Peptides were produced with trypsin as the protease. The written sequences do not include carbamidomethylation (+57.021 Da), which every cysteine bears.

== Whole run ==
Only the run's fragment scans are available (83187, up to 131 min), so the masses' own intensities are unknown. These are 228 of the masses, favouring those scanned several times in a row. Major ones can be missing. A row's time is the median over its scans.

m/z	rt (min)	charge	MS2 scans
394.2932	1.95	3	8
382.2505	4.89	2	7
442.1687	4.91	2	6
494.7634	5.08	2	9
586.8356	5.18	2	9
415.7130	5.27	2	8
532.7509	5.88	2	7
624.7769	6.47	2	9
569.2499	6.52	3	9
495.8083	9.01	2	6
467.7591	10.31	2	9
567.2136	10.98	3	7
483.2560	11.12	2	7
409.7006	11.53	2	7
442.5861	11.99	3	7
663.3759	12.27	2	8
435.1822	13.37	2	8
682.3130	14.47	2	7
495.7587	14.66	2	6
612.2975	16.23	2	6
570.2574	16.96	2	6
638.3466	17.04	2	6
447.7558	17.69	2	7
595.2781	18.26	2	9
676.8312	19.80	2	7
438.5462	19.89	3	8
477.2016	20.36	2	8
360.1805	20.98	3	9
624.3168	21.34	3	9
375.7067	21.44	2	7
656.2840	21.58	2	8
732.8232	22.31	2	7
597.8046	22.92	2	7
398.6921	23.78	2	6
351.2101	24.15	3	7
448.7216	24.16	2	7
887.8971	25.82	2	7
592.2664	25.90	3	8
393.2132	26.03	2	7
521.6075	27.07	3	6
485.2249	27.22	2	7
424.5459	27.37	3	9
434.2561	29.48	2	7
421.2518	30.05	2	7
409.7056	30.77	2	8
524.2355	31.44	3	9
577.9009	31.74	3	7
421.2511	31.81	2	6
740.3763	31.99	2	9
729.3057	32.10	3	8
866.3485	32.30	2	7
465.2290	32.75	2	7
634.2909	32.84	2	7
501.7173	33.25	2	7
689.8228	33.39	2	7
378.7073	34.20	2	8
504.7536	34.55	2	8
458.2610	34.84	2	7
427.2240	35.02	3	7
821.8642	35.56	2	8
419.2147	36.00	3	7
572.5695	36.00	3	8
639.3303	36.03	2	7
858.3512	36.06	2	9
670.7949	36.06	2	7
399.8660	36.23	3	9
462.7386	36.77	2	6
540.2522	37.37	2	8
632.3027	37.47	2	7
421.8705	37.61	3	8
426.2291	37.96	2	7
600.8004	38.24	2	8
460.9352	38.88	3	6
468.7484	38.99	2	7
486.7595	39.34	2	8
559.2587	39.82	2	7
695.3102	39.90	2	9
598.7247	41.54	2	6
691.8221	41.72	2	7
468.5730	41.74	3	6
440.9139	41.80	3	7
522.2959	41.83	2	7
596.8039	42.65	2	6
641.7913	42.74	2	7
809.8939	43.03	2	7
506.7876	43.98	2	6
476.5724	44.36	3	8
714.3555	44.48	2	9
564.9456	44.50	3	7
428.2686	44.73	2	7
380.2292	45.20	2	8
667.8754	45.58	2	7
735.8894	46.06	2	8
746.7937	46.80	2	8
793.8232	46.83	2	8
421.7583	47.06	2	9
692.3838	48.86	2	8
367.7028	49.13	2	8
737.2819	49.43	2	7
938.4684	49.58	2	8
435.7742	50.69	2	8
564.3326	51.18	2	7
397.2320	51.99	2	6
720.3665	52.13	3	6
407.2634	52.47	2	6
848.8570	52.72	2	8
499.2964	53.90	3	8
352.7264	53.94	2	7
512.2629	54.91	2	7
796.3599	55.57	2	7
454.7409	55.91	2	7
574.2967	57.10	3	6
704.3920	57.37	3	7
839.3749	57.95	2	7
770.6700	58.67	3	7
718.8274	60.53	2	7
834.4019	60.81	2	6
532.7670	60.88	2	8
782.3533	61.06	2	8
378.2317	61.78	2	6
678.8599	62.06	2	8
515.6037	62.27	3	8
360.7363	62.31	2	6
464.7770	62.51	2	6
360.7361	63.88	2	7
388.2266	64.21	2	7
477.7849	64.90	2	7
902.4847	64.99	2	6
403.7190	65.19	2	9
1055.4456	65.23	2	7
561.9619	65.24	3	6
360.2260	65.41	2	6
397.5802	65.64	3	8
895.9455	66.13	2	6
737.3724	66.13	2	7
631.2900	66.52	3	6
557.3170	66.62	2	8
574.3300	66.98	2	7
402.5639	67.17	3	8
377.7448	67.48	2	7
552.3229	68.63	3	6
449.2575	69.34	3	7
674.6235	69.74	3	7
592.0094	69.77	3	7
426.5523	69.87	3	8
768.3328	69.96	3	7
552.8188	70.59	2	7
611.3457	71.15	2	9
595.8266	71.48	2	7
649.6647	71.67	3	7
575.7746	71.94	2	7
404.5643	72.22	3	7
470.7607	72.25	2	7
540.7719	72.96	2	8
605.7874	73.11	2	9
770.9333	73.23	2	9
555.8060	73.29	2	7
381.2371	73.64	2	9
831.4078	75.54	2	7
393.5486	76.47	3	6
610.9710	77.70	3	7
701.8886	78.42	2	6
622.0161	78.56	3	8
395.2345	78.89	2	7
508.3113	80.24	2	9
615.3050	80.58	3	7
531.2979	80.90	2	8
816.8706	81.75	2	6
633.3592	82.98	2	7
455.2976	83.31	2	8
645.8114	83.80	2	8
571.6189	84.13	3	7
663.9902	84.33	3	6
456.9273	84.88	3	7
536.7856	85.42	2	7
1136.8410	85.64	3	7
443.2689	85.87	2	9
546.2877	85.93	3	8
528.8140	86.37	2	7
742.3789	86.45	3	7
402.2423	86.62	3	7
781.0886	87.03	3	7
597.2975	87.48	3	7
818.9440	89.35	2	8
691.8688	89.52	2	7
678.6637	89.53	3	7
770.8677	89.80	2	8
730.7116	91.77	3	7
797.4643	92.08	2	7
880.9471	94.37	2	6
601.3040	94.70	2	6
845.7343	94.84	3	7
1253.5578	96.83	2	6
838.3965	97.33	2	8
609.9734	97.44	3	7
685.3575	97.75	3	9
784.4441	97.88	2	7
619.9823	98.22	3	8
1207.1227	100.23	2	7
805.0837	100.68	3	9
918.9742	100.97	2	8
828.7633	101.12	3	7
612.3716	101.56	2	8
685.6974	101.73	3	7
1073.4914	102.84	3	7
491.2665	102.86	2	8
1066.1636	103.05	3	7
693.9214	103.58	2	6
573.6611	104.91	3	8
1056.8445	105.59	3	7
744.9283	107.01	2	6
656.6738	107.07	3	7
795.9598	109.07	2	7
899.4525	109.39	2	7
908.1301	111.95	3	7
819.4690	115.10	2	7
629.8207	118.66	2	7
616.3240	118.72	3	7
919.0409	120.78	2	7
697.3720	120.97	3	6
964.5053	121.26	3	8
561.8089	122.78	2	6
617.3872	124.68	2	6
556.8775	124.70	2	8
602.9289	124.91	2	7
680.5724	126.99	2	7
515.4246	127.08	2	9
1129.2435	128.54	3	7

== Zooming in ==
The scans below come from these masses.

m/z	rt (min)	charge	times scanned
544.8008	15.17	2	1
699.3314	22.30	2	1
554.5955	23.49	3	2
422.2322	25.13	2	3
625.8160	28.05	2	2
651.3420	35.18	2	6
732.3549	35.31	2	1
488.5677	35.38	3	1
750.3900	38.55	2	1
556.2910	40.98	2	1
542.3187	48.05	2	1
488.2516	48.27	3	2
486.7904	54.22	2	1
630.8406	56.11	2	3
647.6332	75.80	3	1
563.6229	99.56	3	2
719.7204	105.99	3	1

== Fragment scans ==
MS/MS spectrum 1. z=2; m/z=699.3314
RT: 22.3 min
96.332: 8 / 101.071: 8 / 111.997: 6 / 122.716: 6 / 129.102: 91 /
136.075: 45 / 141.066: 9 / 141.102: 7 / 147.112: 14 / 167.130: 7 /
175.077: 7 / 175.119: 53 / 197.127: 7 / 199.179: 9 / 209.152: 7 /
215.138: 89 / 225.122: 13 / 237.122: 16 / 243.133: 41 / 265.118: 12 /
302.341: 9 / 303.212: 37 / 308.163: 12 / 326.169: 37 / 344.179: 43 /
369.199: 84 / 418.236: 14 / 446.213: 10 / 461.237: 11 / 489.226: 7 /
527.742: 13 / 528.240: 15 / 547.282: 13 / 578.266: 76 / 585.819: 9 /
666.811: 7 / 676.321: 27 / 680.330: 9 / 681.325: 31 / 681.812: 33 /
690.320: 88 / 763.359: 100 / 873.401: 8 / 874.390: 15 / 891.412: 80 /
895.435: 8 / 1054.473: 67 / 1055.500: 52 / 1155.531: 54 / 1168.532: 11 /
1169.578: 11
Annotated peaks: 101.071 [Imm-Q]; 129.102 [y1-H2O]; 136.075 [Imm-Y]; 147.112 [y1]; 215.138 [a2]; 225.122 [b2-H2O]; 237.122 [internal TY-CO]; 243.133 [b2]; 265.118 [internal TY]; 303.212 [y2]; 326.169 [b3-H2O]; 344.179 [b3]; 418.236 [y3]; 446.213 [y7++]; 489.226 [b4-H2O]; 527.742 [y8++]; 528.240 [y8++ M+1]; 547.282 [y4]; 578.266 [y9++]; 676.321 [y5]; 690.320 [precursor-H2O++]; 763.359 [y6]; 873.401 [y7-H2O]; 874.390 [y7-NH3]; 891.412 [y7]; 1054.473 [y8]; 1155.531 [y9]
Possible peptides:
1) ELTYQSEEDRK | 99%

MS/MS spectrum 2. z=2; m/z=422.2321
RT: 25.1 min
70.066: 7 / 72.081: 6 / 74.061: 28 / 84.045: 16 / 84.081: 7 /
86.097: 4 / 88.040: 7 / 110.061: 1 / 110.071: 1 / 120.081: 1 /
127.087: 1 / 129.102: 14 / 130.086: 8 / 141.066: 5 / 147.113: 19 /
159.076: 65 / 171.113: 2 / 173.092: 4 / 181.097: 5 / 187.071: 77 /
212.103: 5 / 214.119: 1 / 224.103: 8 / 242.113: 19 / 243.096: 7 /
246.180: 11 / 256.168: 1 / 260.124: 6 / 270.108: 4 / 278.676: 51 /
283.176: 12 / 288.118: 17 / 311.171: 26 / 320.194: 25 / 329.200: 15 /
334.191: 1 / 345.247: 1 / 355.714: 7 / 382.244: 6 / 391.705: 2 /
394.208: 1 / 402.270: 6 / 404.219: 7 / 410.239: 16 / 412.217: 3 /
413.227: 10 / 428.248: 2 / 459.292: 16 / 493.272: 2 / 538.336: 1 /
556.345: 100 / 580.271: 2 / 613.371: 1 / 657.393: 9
Annotated peaks: 70.066 [Imm-P]; 72.081 [Imm-V]; 74.061 [Imm-T]; 84.081 [Imm-K-NH3]; 88.040 [a1]; 129.102 [y1-H2O]; 130.086 [y1-NH3]; 147.113 [y1]; 159.076 [a2]; 173.092 [internal AT]; 187.071 [b2]; 212.103 [internal PGG]; 214.119 [internal GGV]; 246.180 [y2]; 260.124 [a3]; 270.108 [b3-H2O]; 278.676 [y6++]; 288.118 [b3]; 311.171 [internal PGGV]; 320.194 [y7-H2O++]; 329.200 [y7++]; 345.247 [y3]; 355.714 [y8-H2O++]; 402.270 [y4]; 410.239 [internal PGGVV]; 413.227 [precursor-H2O++]; 459.292 [y5]; 556.345 [y6]; 580.271 [b7-H2O]; 657.393 [y7]
Possible peptides:
1) DATPGGVVK | 99%

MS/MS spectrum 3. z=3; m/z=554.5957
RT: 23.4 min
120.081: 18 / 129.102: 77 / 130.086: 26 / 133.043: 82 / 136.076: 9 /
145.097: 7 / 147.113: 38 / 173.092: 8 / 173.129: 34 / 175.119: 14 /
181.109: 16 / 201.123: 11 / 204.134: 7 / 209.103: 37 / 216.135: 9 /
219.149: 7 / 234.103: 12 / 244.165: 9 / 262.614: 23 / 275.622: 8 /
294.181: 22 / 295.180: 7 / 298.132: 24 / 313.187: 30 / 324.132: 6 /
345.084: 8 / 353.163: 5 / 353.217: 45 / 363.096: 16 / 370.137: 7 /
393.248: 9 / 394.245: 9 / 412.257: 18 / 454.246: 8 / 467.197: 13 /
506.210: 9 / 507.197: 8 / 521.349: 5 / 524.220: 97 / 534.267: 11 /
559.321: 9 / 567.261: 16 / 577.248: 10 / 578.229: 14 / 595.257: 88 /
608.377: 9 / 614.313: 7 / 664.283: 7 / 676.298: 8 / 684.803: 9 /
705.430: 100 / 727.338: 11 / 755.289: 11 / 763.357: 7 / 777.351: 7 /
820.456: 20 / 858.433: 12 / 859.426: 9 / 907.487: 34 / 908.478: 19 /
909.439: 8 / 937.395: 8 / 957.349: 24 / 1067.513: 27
Annotated peaks: 120.081 [Imm-F]; 129.102 [y1-H2O]; 130.086 [y1-NH3]; 133.043 [Imm-C(cam)]; 147.113 [y1]; 181.109 [a2]; 209.103 [b2]; 216.135 [internal SK]; 234.103 [b5++]; 262.614 [b6++]; 294.181 [y2]; 298.132 [b7++]; 313.187 [internal PSK]; 345.084 [internal CSD-H2O]; 353.217 [y6++]; 363.096 [internal CSD]; 393.248 [y3]; 412.257 [internal PSKV]; 454.246 [y8++]; 467.197 [b5]; 506.210 [b6-H2O]; 507.197 [b6-NH3]; 521.349 [y4]; 524.220 [b6]; 534.267 [y9++]; 559.321 [internal PSKVF]; 567.261 [a7]; 577.248 [b7-H2O]; 578.229 [b7-NH3]; 595.257 [b7]; 608.377 [y5]; 684.803 [b14++]; 705.430 [y6]; 727.338 [y14++]; 755.289 [b8]; 820.456 [y7]; 907.487 [y8]; 957.349 [b10]; 1067.513 [y9]
Possible peptides:
1) HAGSNGACSDPSKVFK | 99%

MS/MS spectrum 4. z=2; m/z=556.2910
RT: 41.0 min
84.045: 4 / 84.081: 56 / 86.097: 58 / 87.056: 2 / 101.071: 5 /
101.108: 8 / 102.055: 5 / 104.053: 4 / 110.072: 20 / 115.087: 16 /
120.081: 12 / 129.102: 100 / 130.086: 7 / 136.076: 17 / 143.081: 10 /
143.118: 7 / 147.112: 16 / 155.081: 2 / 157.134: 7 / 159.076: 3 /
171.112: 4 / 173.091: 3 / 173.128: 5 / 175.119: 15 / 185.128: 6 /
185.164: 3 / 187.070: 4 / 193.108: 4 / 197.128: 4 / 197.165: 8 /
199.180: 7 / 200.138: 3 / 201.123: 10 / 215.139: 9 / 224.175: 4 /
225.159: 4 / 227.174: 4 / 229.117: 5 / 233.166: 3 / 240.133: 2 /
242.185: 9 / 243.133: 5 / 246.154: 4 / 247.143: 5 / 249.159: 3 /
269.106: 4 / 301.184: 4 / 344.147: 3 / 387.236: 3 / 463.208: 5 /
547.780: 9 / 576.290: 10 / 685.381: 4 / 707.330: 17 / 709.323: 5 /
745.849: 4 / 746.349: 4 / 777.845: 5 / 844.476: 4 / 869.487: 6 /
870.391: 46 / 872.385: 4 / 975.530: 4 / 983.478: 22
Annotated peaks: 84.045 [Imm-Q-NH3]; 84.081 [Imm-K-NH3]; 86.097 [Imm-L/I]; 101.071 [Imm-Q]; 101.108 [a1]; 104.053 [Imm-M]; 136.076 [Imm-Y]; 175.119 [y1]; 224.175 [b2-H2O]; 225.159 [b2-NH3]; 242.185 [b2]; 387.236 [b3-H2O]; 463.208 [y3]; 547.780 [precursor-NH3++]; 576.290 [y4]; 707.330 [y5]; 870.391 [y6]; 983.478 [y7]
Possible peptides:
1) KLYMLQCR | 99%

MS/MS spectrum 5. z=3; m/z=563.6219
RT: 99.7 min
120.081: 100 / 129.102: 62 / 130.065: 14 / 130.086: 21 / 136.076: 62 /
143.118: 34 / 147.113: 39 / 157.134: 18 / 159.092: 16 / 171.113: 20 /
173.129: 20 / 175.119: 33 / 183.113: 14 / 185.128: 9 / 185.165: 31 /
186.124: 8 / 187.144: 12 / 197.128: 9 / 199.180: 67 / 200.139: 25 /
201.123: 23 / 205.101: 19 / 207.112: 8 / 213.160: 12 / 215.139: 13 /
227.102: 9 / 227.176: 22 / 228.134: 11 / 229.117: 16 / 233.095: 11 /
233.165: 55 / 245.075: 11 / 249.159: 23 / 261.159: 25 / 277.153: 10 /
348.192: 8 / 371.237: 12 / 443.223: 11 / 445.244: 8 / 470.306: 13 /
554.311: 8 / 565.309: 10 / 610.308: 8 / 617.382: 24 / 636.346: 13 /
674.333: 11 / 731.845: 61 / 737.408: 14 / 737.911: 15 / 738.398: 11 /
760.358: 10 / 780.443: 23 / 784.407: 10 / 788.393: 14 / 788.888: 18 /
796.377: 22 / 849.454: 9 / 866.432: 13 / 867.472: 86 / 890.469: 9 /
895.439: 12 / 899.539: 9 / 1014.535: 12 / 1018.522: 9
Annotated peaks: 129.102 [y1-H2O]; 130.086 [y1-NH3]; 147.113 [y1]; 199.180 [a2]; 227.176 [b2]; 674.333 [y11++]; 731.845 [y12++]; 788.393 [y13++]; 890.469 [y7]; 1018.522 [y8]
Possible peptides:
1) IIDEAEQDLRDLMK | 90%

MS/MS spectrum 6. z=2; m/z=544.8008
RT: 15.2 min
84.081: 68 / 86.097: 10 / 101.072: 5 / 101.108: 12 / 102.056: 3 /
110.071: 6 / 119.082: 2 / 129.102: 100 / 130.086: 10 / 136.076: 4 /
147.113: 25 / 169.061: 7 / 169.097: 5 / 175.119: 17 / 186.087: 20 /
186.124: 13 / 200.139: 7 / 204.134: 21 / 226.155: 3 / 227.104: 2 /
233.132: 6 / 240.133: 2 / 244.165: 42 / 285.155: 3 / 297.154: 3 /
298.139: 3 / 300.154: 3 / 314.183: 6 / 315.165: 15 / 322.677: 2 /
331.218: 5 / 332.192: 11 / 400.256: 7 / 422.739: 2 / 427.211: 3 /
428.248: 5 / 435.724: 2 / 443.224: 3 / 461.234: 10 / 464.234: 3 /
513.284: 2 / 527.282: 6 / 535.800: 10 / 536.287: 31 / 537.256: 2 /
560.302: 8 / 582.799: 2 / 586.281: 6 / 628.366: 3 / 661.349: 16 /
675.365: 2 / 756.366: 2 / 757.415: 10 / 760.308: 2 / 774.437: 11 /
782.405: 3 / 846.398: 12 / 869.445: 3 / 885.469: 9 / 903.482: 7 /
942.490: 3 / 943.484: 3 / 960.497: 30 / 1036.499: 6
Annotated peaks: 84.081 [Imm-K-NH3]; 86.097 [Imm-L/I]; 101.072 [Imm-Q]; 101.108 [a1]; 102.056 [Imm-E]; 129.102 [y1-H2O]; 130.086 [y1-NH3]; 147.113 [y1]; 169.097 [b2-NH3]; 186.087 [internal QG]; 186.124 [b2]; 204.134 [y2]; 297.154 [b3-H2O]; 298.139 [b3-NH3]; 300.154 [internal GEL]; 314.183 [y3-H2O]; 315.165 [b3]; 332.192 [y3]; 400.256 [a4]; 428.248 [b4]; 443.224 [y4-H2O]; 461.234 [y4]; 535.800 [precursor-H2O++]; 536.287 [precursor-NH3++]; 560.302 [y5]; 628.366 [b6]; 661.349 [y6]; 757.415 [b7]; 774.437 [y7]; 885.469 [b8]; 903.482 [y8]; 942.490 [b9]; 943.484 [y9-NH3]; 960.497 [y9]
Possible peptides:
1) KGELTVEQGK | 50%
2) KGEITVEQGK | 50%
Leucine and isoleucine cannot be told apart here.

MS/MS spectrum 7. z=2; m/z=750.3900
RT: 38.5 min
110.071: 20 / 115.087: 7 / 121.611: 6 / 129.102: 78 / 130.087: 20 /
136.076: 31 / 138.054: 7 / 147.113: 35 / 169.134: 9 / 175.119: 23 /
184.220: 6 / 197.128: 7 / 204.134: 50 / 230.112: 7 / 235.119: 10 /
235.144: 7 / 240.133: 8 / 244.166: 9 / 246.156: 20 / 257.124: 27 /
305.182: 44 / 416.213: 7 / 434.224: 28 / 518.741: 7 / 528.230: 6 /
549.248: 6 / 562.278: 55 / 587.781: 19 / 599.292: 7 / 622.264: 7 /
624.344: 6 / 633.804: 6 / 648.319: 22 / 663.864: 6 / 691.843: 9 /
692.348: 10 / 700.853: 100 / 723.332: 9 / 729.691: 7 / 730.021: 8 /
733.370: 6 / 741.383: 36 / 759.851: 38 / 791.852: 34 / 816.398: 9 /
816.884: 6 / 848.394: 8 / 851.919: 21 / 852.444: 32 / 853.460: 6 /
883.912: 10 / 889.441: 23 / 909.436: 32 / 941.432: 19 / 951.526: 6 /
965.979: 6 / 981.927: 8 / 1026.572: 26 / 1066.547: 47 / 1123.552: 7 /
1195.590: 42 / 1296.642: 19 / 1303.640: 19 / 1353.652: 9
Annotated peaks: 129.102 [y1-H2O]; 130.087 [y1-NH3]; 147.113 [y1]; 169.134 [a2]; 197.128 [b2]; 204.134 [y2]; 240.133 [internal PAA]; 305.182 [y3]; 416.213 [y4-H2O]; 434.224 [y4]; 549.248 [y5]; 624.344 [b6]; 648.319 [y6]; 691.843 [y13-H2O++]; 692.348 [y13-NH3++]; 700.853 [y13++]; 741.383 [precursor-H2O++]; 852.444 [b8]; 951.526 [b9]; 1066.547 [b10]; 1195.590 [b11]; 1296.642 [b12]; 1303.640 [y12]; 1353.652 [b13]
Possible peptides:
1) VPAAERIDVDETGK | 99%

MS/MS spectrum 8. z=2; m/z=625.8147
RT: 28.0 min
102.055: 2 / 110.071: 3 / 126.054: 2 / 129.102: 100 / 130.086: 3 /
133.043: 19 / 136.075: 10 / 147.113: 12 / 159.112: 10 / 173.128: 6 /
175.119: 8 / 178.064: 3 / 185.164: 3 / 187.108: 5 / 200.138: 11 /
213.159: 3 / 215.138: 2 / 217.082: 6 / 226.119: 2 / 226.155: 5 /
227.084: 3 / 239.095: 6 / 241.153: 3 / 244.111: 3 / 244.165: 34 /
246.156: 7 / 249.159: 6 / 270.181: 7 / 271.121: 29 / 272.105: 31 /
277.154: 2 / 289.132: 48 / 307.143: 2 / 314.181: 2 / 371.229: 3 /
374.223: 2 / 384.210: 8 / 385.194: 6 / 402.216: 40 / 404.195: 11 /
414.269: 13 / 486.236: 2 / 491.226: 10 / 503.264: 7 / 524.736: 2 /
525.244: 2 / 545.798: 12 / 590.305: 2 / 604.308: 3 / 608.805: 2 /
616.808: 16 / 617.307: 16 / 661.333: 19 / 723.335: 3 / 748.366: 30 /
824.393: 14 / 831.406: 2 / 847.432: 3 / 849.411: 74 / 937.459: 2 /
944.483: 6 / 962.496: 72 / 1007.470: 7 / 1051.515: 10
Annotated peaks: 129.102 [y1-H2O]; 130.086 [y1-NH3]; 133.043 [Imm-C(cam)]; 136.075 [Imm-Y]; 147.113 [y1]; 249.159 [a2]; 277.154 [b2]; 289.132 [y2-H2O]; 307.143 [y2]; 404.195 [y3]; 486.236 [y4-NH3]; 503.264 [y4]; 616.808 [precursor-H2O++]; 617.307 [precursor-H2O++ M+1]; 661.333 [y6]; 748.366 [b7]; 847.432 [b8]; 944.483 [b9]
Possible peptides:
1) YLNAQSAVPCK | 99%

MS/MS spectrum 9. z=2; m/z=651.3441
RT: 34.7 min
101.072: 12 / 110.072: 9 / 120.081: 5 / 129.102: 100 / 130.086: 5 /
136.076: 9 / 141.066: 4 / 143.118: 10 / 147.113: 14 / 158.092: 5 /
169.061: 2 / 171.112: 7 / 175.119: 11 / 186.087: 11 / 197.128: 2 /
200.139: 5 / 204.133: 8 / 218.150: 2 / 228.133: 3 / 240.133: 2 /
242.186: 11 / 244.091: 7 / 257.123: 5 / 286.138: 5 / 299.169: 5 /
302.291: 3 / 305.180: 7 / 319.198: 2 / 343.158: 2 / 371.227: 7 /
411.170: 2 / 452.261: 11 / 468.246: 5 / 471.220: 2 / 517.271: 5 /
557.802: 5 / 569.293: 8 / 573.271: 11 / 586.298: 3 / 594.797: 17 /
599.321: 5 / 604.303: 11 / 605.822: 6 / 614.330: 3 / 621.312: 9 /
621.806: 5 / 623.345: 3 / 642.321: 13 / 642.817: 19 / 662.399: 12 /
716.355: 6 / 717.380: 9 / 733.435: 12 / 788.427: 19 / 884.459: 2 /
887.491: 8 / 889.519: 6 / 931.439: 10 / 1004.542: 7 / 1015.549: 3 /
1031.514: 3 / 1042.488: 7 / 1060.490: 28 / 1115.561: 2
Annotated peaks: 101.072 [Imm-Q]; 141.066 [b2-H2O]; 158.092 [y1-NH3]; 175.119 [y1]; 517.271 [y5]; 586.298 [y6-H2O]; 604.303 [y6]; 717.380 [y7]; 788.427 [y8]; 887.491 [y9]; 1015.549 [y10]
Possible peptides:
1) GTQQVAISPSTGR | 90%

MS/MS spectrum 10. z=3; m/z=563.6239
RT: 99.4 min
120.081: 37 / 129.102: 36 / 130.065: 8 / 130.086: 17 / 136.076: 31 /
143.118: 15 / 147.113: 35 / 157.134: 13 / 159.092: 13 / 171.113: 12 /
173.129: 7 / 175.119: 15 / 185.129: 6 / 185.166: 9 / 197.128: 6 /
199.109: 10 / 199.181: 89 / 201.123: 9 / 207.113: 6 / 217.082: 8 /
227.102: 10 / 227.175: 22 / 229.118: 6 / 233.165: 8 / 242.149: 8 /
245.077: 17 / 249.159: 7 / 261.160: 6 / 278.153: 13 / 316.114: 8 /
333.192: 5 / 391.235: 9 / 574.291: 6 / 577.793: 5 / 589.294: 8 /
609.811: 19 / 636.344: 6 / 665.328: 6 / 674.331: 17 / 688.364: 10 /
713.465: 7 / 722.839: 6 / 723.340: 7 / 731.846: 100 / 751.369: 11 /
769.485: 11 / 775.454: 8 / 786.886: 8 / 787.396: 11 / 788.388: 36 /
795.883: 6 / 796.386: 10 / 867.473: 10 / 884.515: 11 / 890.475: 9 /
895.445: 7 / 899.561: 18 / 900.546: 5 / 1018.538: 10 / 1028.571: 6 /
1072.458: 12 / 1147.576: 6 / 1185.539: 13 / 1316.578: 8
Same precursor as scan 5 and at about the same time. Shared peaks include that scan's b2, y1, y7, y8, y11++, y12++ and y13++.
Annotated peaks: 129.102 [y1-H2O]; 130.086 [y1-NH3]; 147.113 [y1]; 199.181 [a2]; 201.123 [internal ID-CO]; 217.082 [internal DE-CO]; 227.175 [b2]; 229.118 [internal ID]; 245.077 [internal DE]; 278.153 [y2]; 316.114 [internal DEA]; 391.235 [y3]; 574.291 [y9++]; 609.811 [y10++]; 665.328 [y11-H2O++]; 674.331 [y11++]; 722.839 [y12-H2O++]; 723.340 [y12-H2O++ M+1]; 731.846 [y12++]; 775.454 [y6]; 788.388 [y13++]; 890.475 [y7]; 1018.538 [y8]; 1147.576 [y9]
Possible peptides:
1) IIDEAEQDLRDLMK | 99%

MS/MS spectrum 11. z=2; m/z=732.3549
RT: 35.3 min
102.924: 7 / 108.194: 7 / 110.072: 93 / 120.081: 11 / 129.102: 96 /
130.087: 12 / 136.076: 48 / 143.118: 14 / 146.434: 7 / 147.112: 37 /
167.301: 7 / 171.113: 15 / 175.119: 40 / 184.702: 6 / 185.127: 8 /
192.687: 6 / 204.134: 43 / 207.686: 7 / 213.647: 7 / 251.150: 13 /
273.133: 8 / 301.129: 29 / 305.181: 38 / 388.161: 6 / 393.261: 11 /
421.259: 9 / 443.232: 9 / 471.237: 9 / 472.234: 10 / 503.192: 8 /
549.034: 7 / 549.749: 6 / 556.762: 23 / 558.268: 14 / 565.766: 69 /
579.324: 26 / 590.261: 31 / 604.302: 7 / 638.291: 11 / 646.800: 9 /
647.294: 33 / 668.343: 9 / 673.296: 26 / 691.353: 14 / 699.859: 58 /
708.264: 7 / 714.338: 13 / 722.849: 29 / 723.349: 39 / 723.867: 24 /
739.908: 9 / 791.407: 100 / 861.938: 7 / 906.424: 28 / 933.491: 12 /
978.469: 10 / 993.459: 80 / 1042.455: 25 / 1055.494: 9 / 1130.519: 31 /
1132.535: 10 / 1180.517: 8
Annotated peaks: 110.072 [Imm-H]; 136.076 [Imm-Y]; 143.118 [a2]; 171.113 [b2]; 175.119 [y1]; 273.133 [internal YH-CO]; 301.129 [internal YH]; 388.161 [internal YHS]; 471.237 [b4]; 556.762 [y10-H2O++]; 558.268 [b5]; 565.766 [y10++]; 579.324 [y5]; 638.291 [y11-H2O++]; 647.294 [y11++]; 673.296 [b6]; 723.349 [precursor-H2O++]; 791.407 [y7]; 906.424 [y8]; 993.459 [y9]; 1055.494 [b10]; 1130.519 [y10]
Possible peptides:
1) AVYHSDPDAVYAR | 90%

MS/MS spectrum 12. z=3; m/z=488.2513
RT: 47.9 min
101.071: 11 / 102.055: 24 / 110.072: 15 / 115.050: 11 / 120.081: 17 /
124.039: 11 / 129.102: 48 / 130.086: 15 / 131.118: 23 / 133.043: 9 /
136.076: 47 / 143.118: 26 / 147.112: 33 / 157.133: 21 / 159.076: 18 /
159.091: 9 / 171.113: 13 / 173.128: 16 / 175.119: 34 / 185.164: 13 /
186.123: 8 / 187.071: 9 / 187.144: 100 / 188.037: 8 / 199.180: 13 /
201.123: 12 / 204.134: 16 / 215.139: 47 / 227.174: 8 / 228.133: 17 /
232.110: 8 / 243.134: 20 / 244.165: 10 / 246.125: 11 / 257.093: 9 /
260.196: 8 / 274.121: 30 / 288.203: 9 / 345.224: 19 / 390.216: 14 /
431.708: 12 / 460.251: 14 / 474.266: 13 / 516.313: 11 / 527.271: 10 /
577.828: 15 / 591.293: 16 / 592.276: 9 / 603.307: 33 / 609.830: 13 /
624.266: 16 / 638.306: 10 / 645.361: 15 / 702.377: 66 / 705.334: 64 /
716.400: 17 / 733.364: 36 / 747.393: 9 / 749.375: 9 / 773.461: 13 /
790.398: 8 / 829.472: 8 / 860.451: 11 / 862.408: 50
Annotated peaks: 102.055 [Imm-E]; 115.050 [b2]; 175.119 [y1]; 288.203 [y2]; 516.313 [y4]; 577.828 [y11-CH4SO++]; 609.830 [y11++]; 645.361 [y5]; 716.400 [y6]; 829.472 [y7]
Possible peptides:
1) GGEGGM(ox)KLAEEVIR isolated at M+1 | 90%

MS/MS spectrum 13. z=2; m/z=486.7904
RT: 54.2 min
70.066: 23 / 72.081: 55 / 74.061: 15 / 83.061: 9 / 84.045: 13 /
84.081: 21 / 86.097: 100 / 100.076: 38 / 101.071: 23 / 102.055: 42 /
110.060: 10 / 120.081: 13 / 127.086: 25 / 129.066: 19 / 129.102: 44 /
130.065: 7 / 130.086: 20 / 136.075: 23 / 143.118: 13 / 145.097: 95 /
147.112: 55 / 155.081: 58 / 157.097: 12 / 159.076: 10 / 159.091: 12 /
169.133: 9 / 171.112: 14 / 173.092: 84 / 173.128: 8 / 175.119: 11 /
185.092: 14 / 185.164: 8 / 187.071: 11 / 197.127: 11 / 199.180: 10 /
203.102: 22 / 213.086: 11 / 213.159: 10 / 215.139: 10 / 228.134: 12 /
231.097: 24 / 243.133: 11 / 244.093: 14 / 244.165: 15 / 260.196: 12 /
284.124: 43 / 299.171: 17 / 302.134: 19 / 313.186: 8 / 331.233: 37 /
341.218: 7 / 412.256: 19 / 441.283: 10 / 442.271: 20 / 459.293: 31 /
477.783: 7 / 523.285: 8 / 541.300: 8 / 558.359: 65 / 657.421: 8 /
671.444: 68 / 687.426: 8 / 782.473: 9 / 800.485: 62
Annotated peaks: 72.081 [Imm-V]; 74.061 [Imm-T]; 84.045 [Imm-E-H2O]; 84.081 [Imm-K-NH3]; 86.097 [Imm-L/I]; 101.071 [Imm-Q]; 102.055 [Imm-E]; 129.102 [y1-H2O]; 130.086 [y1-NH3]; 145.097 [a2]; 147.112 [y1]; 155.081 [b2-H2O]; 173.092 [b2]; 185.164 [internal LV-CO]; 203.102 [internal TE-CO]; 213.086 [internal TE-H2O]; 213.159 [internal LV]; 215.139 [internal EL-CO]; 228.134 [internal VQ]; 231.097 [internal TE]; 243.133 [internal EL]; 260.196 [y2]; 284.124 [b3-H2O]; 299.171 [internal VQA]; 302.134 [b3]; 313.186 [internal QAL]; 331.233 [y3]; 341.218 [internal LVQ]; 412.256 [internal LVQA]; 441.283 [y4-H2O]; 459.293 [y4]; 477.783 [precursor-H2O++]; 558.359 [y5]; 671.444 [y6]; 782.473 [y7-H2O]; 800.485 [y7]
Possible peptides:
1) ATELVQALK | 99%

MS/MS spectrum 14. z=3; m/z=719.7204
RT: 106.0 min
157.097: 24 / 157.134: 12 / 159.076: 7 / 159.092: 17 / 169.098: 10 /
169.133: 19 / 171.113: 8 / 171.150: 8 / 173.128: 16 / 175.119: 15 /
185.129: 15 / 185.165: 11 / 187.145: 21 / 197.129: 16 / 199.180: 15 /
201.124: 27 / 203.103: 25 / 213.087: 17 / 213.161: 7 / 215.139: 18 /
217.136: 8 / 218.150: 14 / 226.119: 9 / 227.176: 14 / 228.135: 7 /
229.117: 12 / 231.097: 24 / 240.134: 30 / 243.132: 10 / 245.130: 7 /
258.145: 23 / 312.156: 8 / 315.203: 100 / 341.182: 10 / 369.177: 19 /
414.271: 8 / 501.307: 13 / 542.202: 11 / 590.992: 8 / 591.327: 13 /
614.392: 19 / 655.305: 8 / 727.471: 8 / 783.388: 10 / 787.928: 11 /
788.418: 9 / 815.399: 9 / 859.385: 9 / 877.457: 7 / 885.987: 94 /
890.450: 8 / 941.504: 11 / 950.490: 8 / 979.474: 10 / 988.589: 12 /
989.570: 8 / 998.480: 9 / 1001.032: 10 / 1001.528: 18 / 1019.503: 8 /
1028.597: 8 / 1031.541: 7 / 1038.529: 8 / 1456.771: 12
Annotated peaks: 157.097 [b2]; 169.098 [internal PA]; 169.133 [internal PV-CO]; 197.129 [internal PV]; 199.180 [internal IL-CO]; 201.124 [y2-NH3]; 203.103 [internal TE-CO]; 213.087 [internal TE-H2O]; 218.150 [y2]; 227.176 [internal IL]; 229.117 [internal DL]; 231.097 [internal TE]; 240.134 [b3-H2O]; 258.145 [b3]; 312.156 [internal PVD]; 315.203 [y3]; 369.177 [b4-H2O]; 414.271 [y4]; 501.307 [y5]; 614.392 [y6]; 727.471 [y7]; 787.928 [y14++]; 885.987 [y16++]; 941.504 [y17-H2O++]; 988.589 [y9]; 1001.032 [y18++]; 1001.528 [y18++ M+1]
Possible peptides:
1) GVTEPVDDDLKNFILSVPAK | 99%

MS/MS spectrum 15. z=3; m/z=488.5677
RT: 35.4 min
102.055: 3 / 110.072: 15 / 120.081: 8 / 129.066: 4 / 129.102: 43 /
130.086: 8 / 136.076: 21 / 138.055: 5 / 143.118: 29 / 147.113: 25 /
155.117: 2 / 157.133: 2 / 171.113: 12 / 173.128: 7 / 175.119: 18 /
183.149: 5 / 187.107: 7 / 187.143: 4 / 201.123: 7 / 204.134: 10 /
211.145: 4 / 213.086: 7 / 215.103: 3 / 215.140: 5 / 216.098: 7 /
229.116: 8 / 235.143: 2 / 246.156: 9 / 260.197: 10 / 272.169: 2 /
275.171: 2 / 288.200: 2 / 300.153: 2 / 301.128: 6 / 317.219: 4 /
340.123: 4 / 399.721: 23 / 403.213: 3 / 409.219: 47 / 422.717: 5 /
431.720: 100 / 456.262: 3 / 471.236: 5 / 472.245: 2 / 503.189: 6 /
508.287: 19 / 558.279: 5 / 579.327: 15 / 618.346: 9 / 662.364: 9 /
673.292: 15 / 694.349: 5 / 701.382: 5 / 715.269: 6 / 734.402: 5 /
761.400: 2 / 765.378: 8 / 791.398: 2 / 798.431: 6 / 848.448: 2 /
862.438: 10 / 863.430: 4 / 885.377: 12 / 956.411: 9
The same neutral mass as scan 11, in a different charge state and at about the same time. Recurring here: scan 11's b2, b4, b6, y1, y5 and y7.
Annotated peaks: 110.072 [Imm-H]; 136.076 [Imm-Y]; 143.118 [a2]; 171.113 [b2]; 175.119 [y1]; 246.156 [y2]; 340.123 [internal HSD]; 409.219 [y3]; 471.236 [b4]; 503.189 [internal YHSD]; 508.287 [y4]; 579.327 [y5]; 673.292 [b6]; 694.349 [y6]; 791.398 [y7]; 885.377 [b8]; 956.411 [b9]
Possible peptides:
1) AVYHSDPDAVYAR | 99%

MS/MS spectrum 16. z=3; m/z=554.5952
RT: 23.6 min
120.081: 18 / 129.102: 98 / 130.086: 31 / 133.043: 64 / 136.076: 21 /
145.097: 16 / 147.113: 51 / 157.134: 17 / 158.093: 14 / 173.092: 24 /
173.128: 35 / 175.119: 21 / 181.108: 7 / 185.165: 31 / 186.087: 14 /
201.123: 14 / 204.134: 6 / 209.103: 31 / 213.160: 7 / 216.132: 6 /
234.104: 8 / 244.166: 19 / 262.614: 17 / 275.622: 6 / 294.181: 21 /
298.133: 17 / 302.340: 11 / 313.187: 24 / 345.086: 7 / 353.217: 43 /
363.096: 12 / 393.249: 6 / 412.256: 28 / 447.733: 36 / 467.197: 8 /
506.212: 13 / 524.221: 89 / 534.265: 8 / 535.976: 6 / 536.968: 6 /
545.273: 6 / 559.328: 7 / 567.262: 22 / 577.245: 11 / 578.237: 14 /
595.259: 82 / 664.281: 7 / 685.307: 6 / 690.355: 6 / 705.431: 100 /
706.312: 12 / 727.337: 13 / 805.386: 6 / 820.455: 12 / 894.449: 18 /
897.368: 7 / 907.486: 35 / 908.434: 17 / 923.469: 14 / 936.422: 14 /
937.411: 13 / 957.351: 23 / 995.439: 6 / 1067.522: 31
Same precursor as scan 3 and at about the same time. Shared peaks include that scan's y3, y6, y6++, y7, y8, y9, y9++ and y14++.
Annotated peaks: 120.081 [Imm-F]; 129.102 [y1-H2O]; 130.086 [y1-NH3]; 133.043 [Imm-C(cam)]; 147.113 [y1]; 181.108 [a2]; 209.103 [b2]; 216.132 [internal SK]; 234.104 [b5++]; 262.614 [b6++]; 294.181 [y2]; 298.133 [b7++]; 313.187 [internal PSK]; 345.086 [internal CSD-H2O]; 353.217 [y6++]; 363.096 [internal CSD]; 393.249 [y3]; 412.256 [internal PSKV]; 467.197 [b5]; 506.212 [b6-H2O]; 524.221 [b6]; 534.265 [y9++]; 567.262 [a7]; 577.245 [b7-H2O]; 578.237 [b7-NH3]; 595.259 [b7]; 705.431 [y6]; 727.337 [y14++]; 820.455 [y7]; 907.486 [y8]; 957.351 [b10]; 1067.522 [y9]
Possible peptides:
1) HAGSNGACSDPSKVFK | 99%

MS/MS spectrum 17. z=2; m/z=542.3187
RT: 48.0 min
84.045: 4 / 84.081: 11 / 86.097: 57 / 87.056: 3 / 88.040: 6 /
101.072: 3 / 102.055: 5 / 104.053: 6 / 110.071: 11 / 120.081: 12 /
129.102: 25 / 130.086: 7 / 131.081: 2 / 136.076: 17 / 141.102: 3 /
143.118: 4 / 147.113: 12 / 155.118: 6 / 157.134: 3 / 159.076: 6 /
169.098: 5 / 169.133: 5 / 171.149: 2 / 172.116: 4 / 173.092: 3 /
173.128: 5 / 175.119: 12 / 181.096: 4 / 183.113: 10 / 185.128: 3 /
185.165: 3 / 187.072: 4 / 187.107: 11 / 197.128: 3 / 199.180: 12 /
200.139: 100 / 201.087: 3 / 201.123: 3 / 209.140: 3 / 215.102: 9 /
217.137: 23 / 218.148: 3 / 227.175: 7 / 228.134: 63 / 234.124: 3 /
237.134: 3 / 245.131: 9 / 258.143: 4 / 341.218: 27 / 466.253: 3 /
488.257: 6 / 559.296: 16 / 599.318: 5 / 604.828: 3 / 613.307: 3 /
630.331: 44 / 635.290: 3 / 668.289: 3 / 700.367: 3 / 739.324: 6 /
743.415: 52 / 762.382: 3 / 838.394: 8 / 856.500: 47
Annotated peaks: 84.045 [Imm-Q-NH3]; 86.097 [Imm-L/I]; 87.056 [a1]; 101.072 [Imm-Q]; 157.134 [internal LA-CO]; 175.119 [y1]; 185.128 [internal LA]; 199.180 [internal II-CO]; 200.139 [a2]; 227.175 [internal II]; 228.134 [b2]; 341.218 [b3]; 488.257 [y4]; 559.296 [y5]; 613.307 [y6-NH3]; 630.331 [y6]; 743.415 [y7]; 856.500 [y8]
Possible peptides:
1) NIILAANQAR | 99%

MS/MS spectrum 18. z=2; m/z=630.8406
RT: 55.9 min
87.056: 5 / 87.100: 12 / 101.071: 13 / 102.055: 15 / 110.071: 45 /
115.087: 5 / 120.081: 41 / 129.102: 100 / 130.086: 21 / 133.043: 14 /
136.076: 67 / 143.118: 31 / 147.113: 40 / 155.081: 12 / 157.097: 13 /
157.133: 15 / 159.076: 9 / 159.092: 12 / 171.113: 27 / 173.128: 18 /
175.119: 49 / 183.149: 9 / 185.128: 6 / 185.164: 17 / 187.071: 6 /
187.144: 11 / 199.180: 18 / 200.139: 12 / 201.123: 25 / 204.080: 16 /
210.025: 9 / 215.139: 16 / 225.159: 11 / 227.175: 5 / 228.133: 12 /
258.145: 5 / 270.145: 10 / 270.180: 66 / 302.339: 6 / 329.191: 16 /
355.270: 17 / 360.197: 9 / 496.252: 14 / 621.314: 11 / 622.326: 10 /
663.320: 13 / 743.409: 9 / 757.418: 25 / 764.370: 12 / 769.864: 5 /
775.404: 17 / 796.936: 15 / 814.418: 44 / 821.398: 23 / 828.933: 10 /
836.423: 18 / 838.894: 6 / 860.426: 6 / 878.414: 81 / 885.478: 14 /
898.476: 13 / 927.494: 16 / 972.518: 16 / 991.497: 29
Annotated peaks: 101.071 [Imm-Q]; 129.102 [a2]; 157.097 [b2]; 175.119 [y1]; 228.133 [internal LGG]; 270.180 [b3]; 360.197 [y3]; 496.252 [y10++]; 622.326 [precursor-NH3++]; 663.320 [y6]; 764.370 [y7]; 814.418 [y9-CH4SO]; 821.398 [y8]; 878.414 [y9]; 927.494 [y10-CH4SO]; 991.497 [y10]
Possible peptides:
1) VGILGGTGM(ox)VGQR | 99%

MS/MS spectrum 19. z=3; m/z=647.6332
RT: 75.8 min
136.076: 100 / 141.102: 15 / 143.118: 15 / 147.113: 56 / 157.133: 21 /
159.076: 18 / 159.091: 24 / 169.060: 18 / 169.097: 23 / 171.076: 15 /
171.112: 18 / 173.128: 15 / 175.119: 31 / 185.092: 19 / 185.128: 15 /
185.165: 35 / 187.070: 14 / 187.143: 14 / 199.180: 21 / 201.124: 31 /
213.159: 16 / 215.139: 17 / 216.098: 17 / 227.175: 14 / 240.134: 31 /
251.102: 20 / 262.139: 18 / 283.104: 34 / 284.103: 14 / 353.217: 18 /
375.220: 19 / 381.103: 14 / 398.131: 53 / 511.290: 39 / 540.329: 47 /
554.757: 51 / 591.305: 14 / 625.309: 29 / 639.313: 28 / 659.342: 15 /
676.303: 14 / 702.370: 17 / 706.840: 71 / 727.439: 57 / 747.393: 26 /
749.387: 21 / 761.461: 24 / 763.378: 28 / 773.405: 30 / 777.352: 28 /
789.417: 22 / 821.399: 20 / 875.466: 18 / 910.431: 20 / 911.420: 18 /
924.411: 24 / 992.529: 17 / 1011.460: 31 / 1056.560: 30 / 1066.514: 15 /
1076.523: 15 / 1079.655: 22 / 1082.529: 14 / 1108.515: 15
Annotated peaks: 136.076 [Imm-Y]; 147.113 [y1]; 159.076 [a2]; 169.060 [b2-H2O]; 187.070 [b2]; 262.139 [y2]; 283.104 [b3-H2O]; 375.220 [y3]; 398.131 [b4-H2O]; 625.309 [y11++]; 706.840 [y12++]; 747.393 [y7]; 763.378 [y13++]; 875.466 [y8]
Possible peptides:
1) EGNDLYNEMKESGVIDK | 99%

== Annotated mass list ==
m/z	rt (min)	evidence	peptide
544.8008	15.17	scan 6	KGELTVEQGK (I or L uncertain)
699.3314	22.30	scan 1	ELTYQSEEDRK
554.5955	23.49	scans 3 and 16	HAGSNGACSDPSKVFK
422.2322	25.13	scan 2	DATPGGVVK
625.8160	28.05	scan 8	YLNAQSAVPCK
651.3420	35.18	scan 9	GTQQVAISPSTGR
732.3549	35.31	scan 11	AVYHSDPDAVYAR
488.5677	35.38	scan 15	AVYHSDPDAVYAR
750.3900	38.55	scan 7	VPAAERIDVDETGK
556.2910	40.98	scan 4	KLYMLQCR
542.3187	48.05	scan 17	NIILAANQAR
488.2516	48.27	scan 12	GGEGGM(ox)KLAEEVIR isolated at M+1
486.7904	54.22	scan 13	ATELVQALK
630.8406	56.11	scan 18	VGILGGTGM(ox)VGQR
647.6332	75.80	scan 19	EGNDLYNEMKESGVIDK
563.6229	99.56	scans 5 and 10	IIDEAEQDLRDLMK
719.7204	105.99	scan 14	GVTEPVDDDLKNFILSVPAK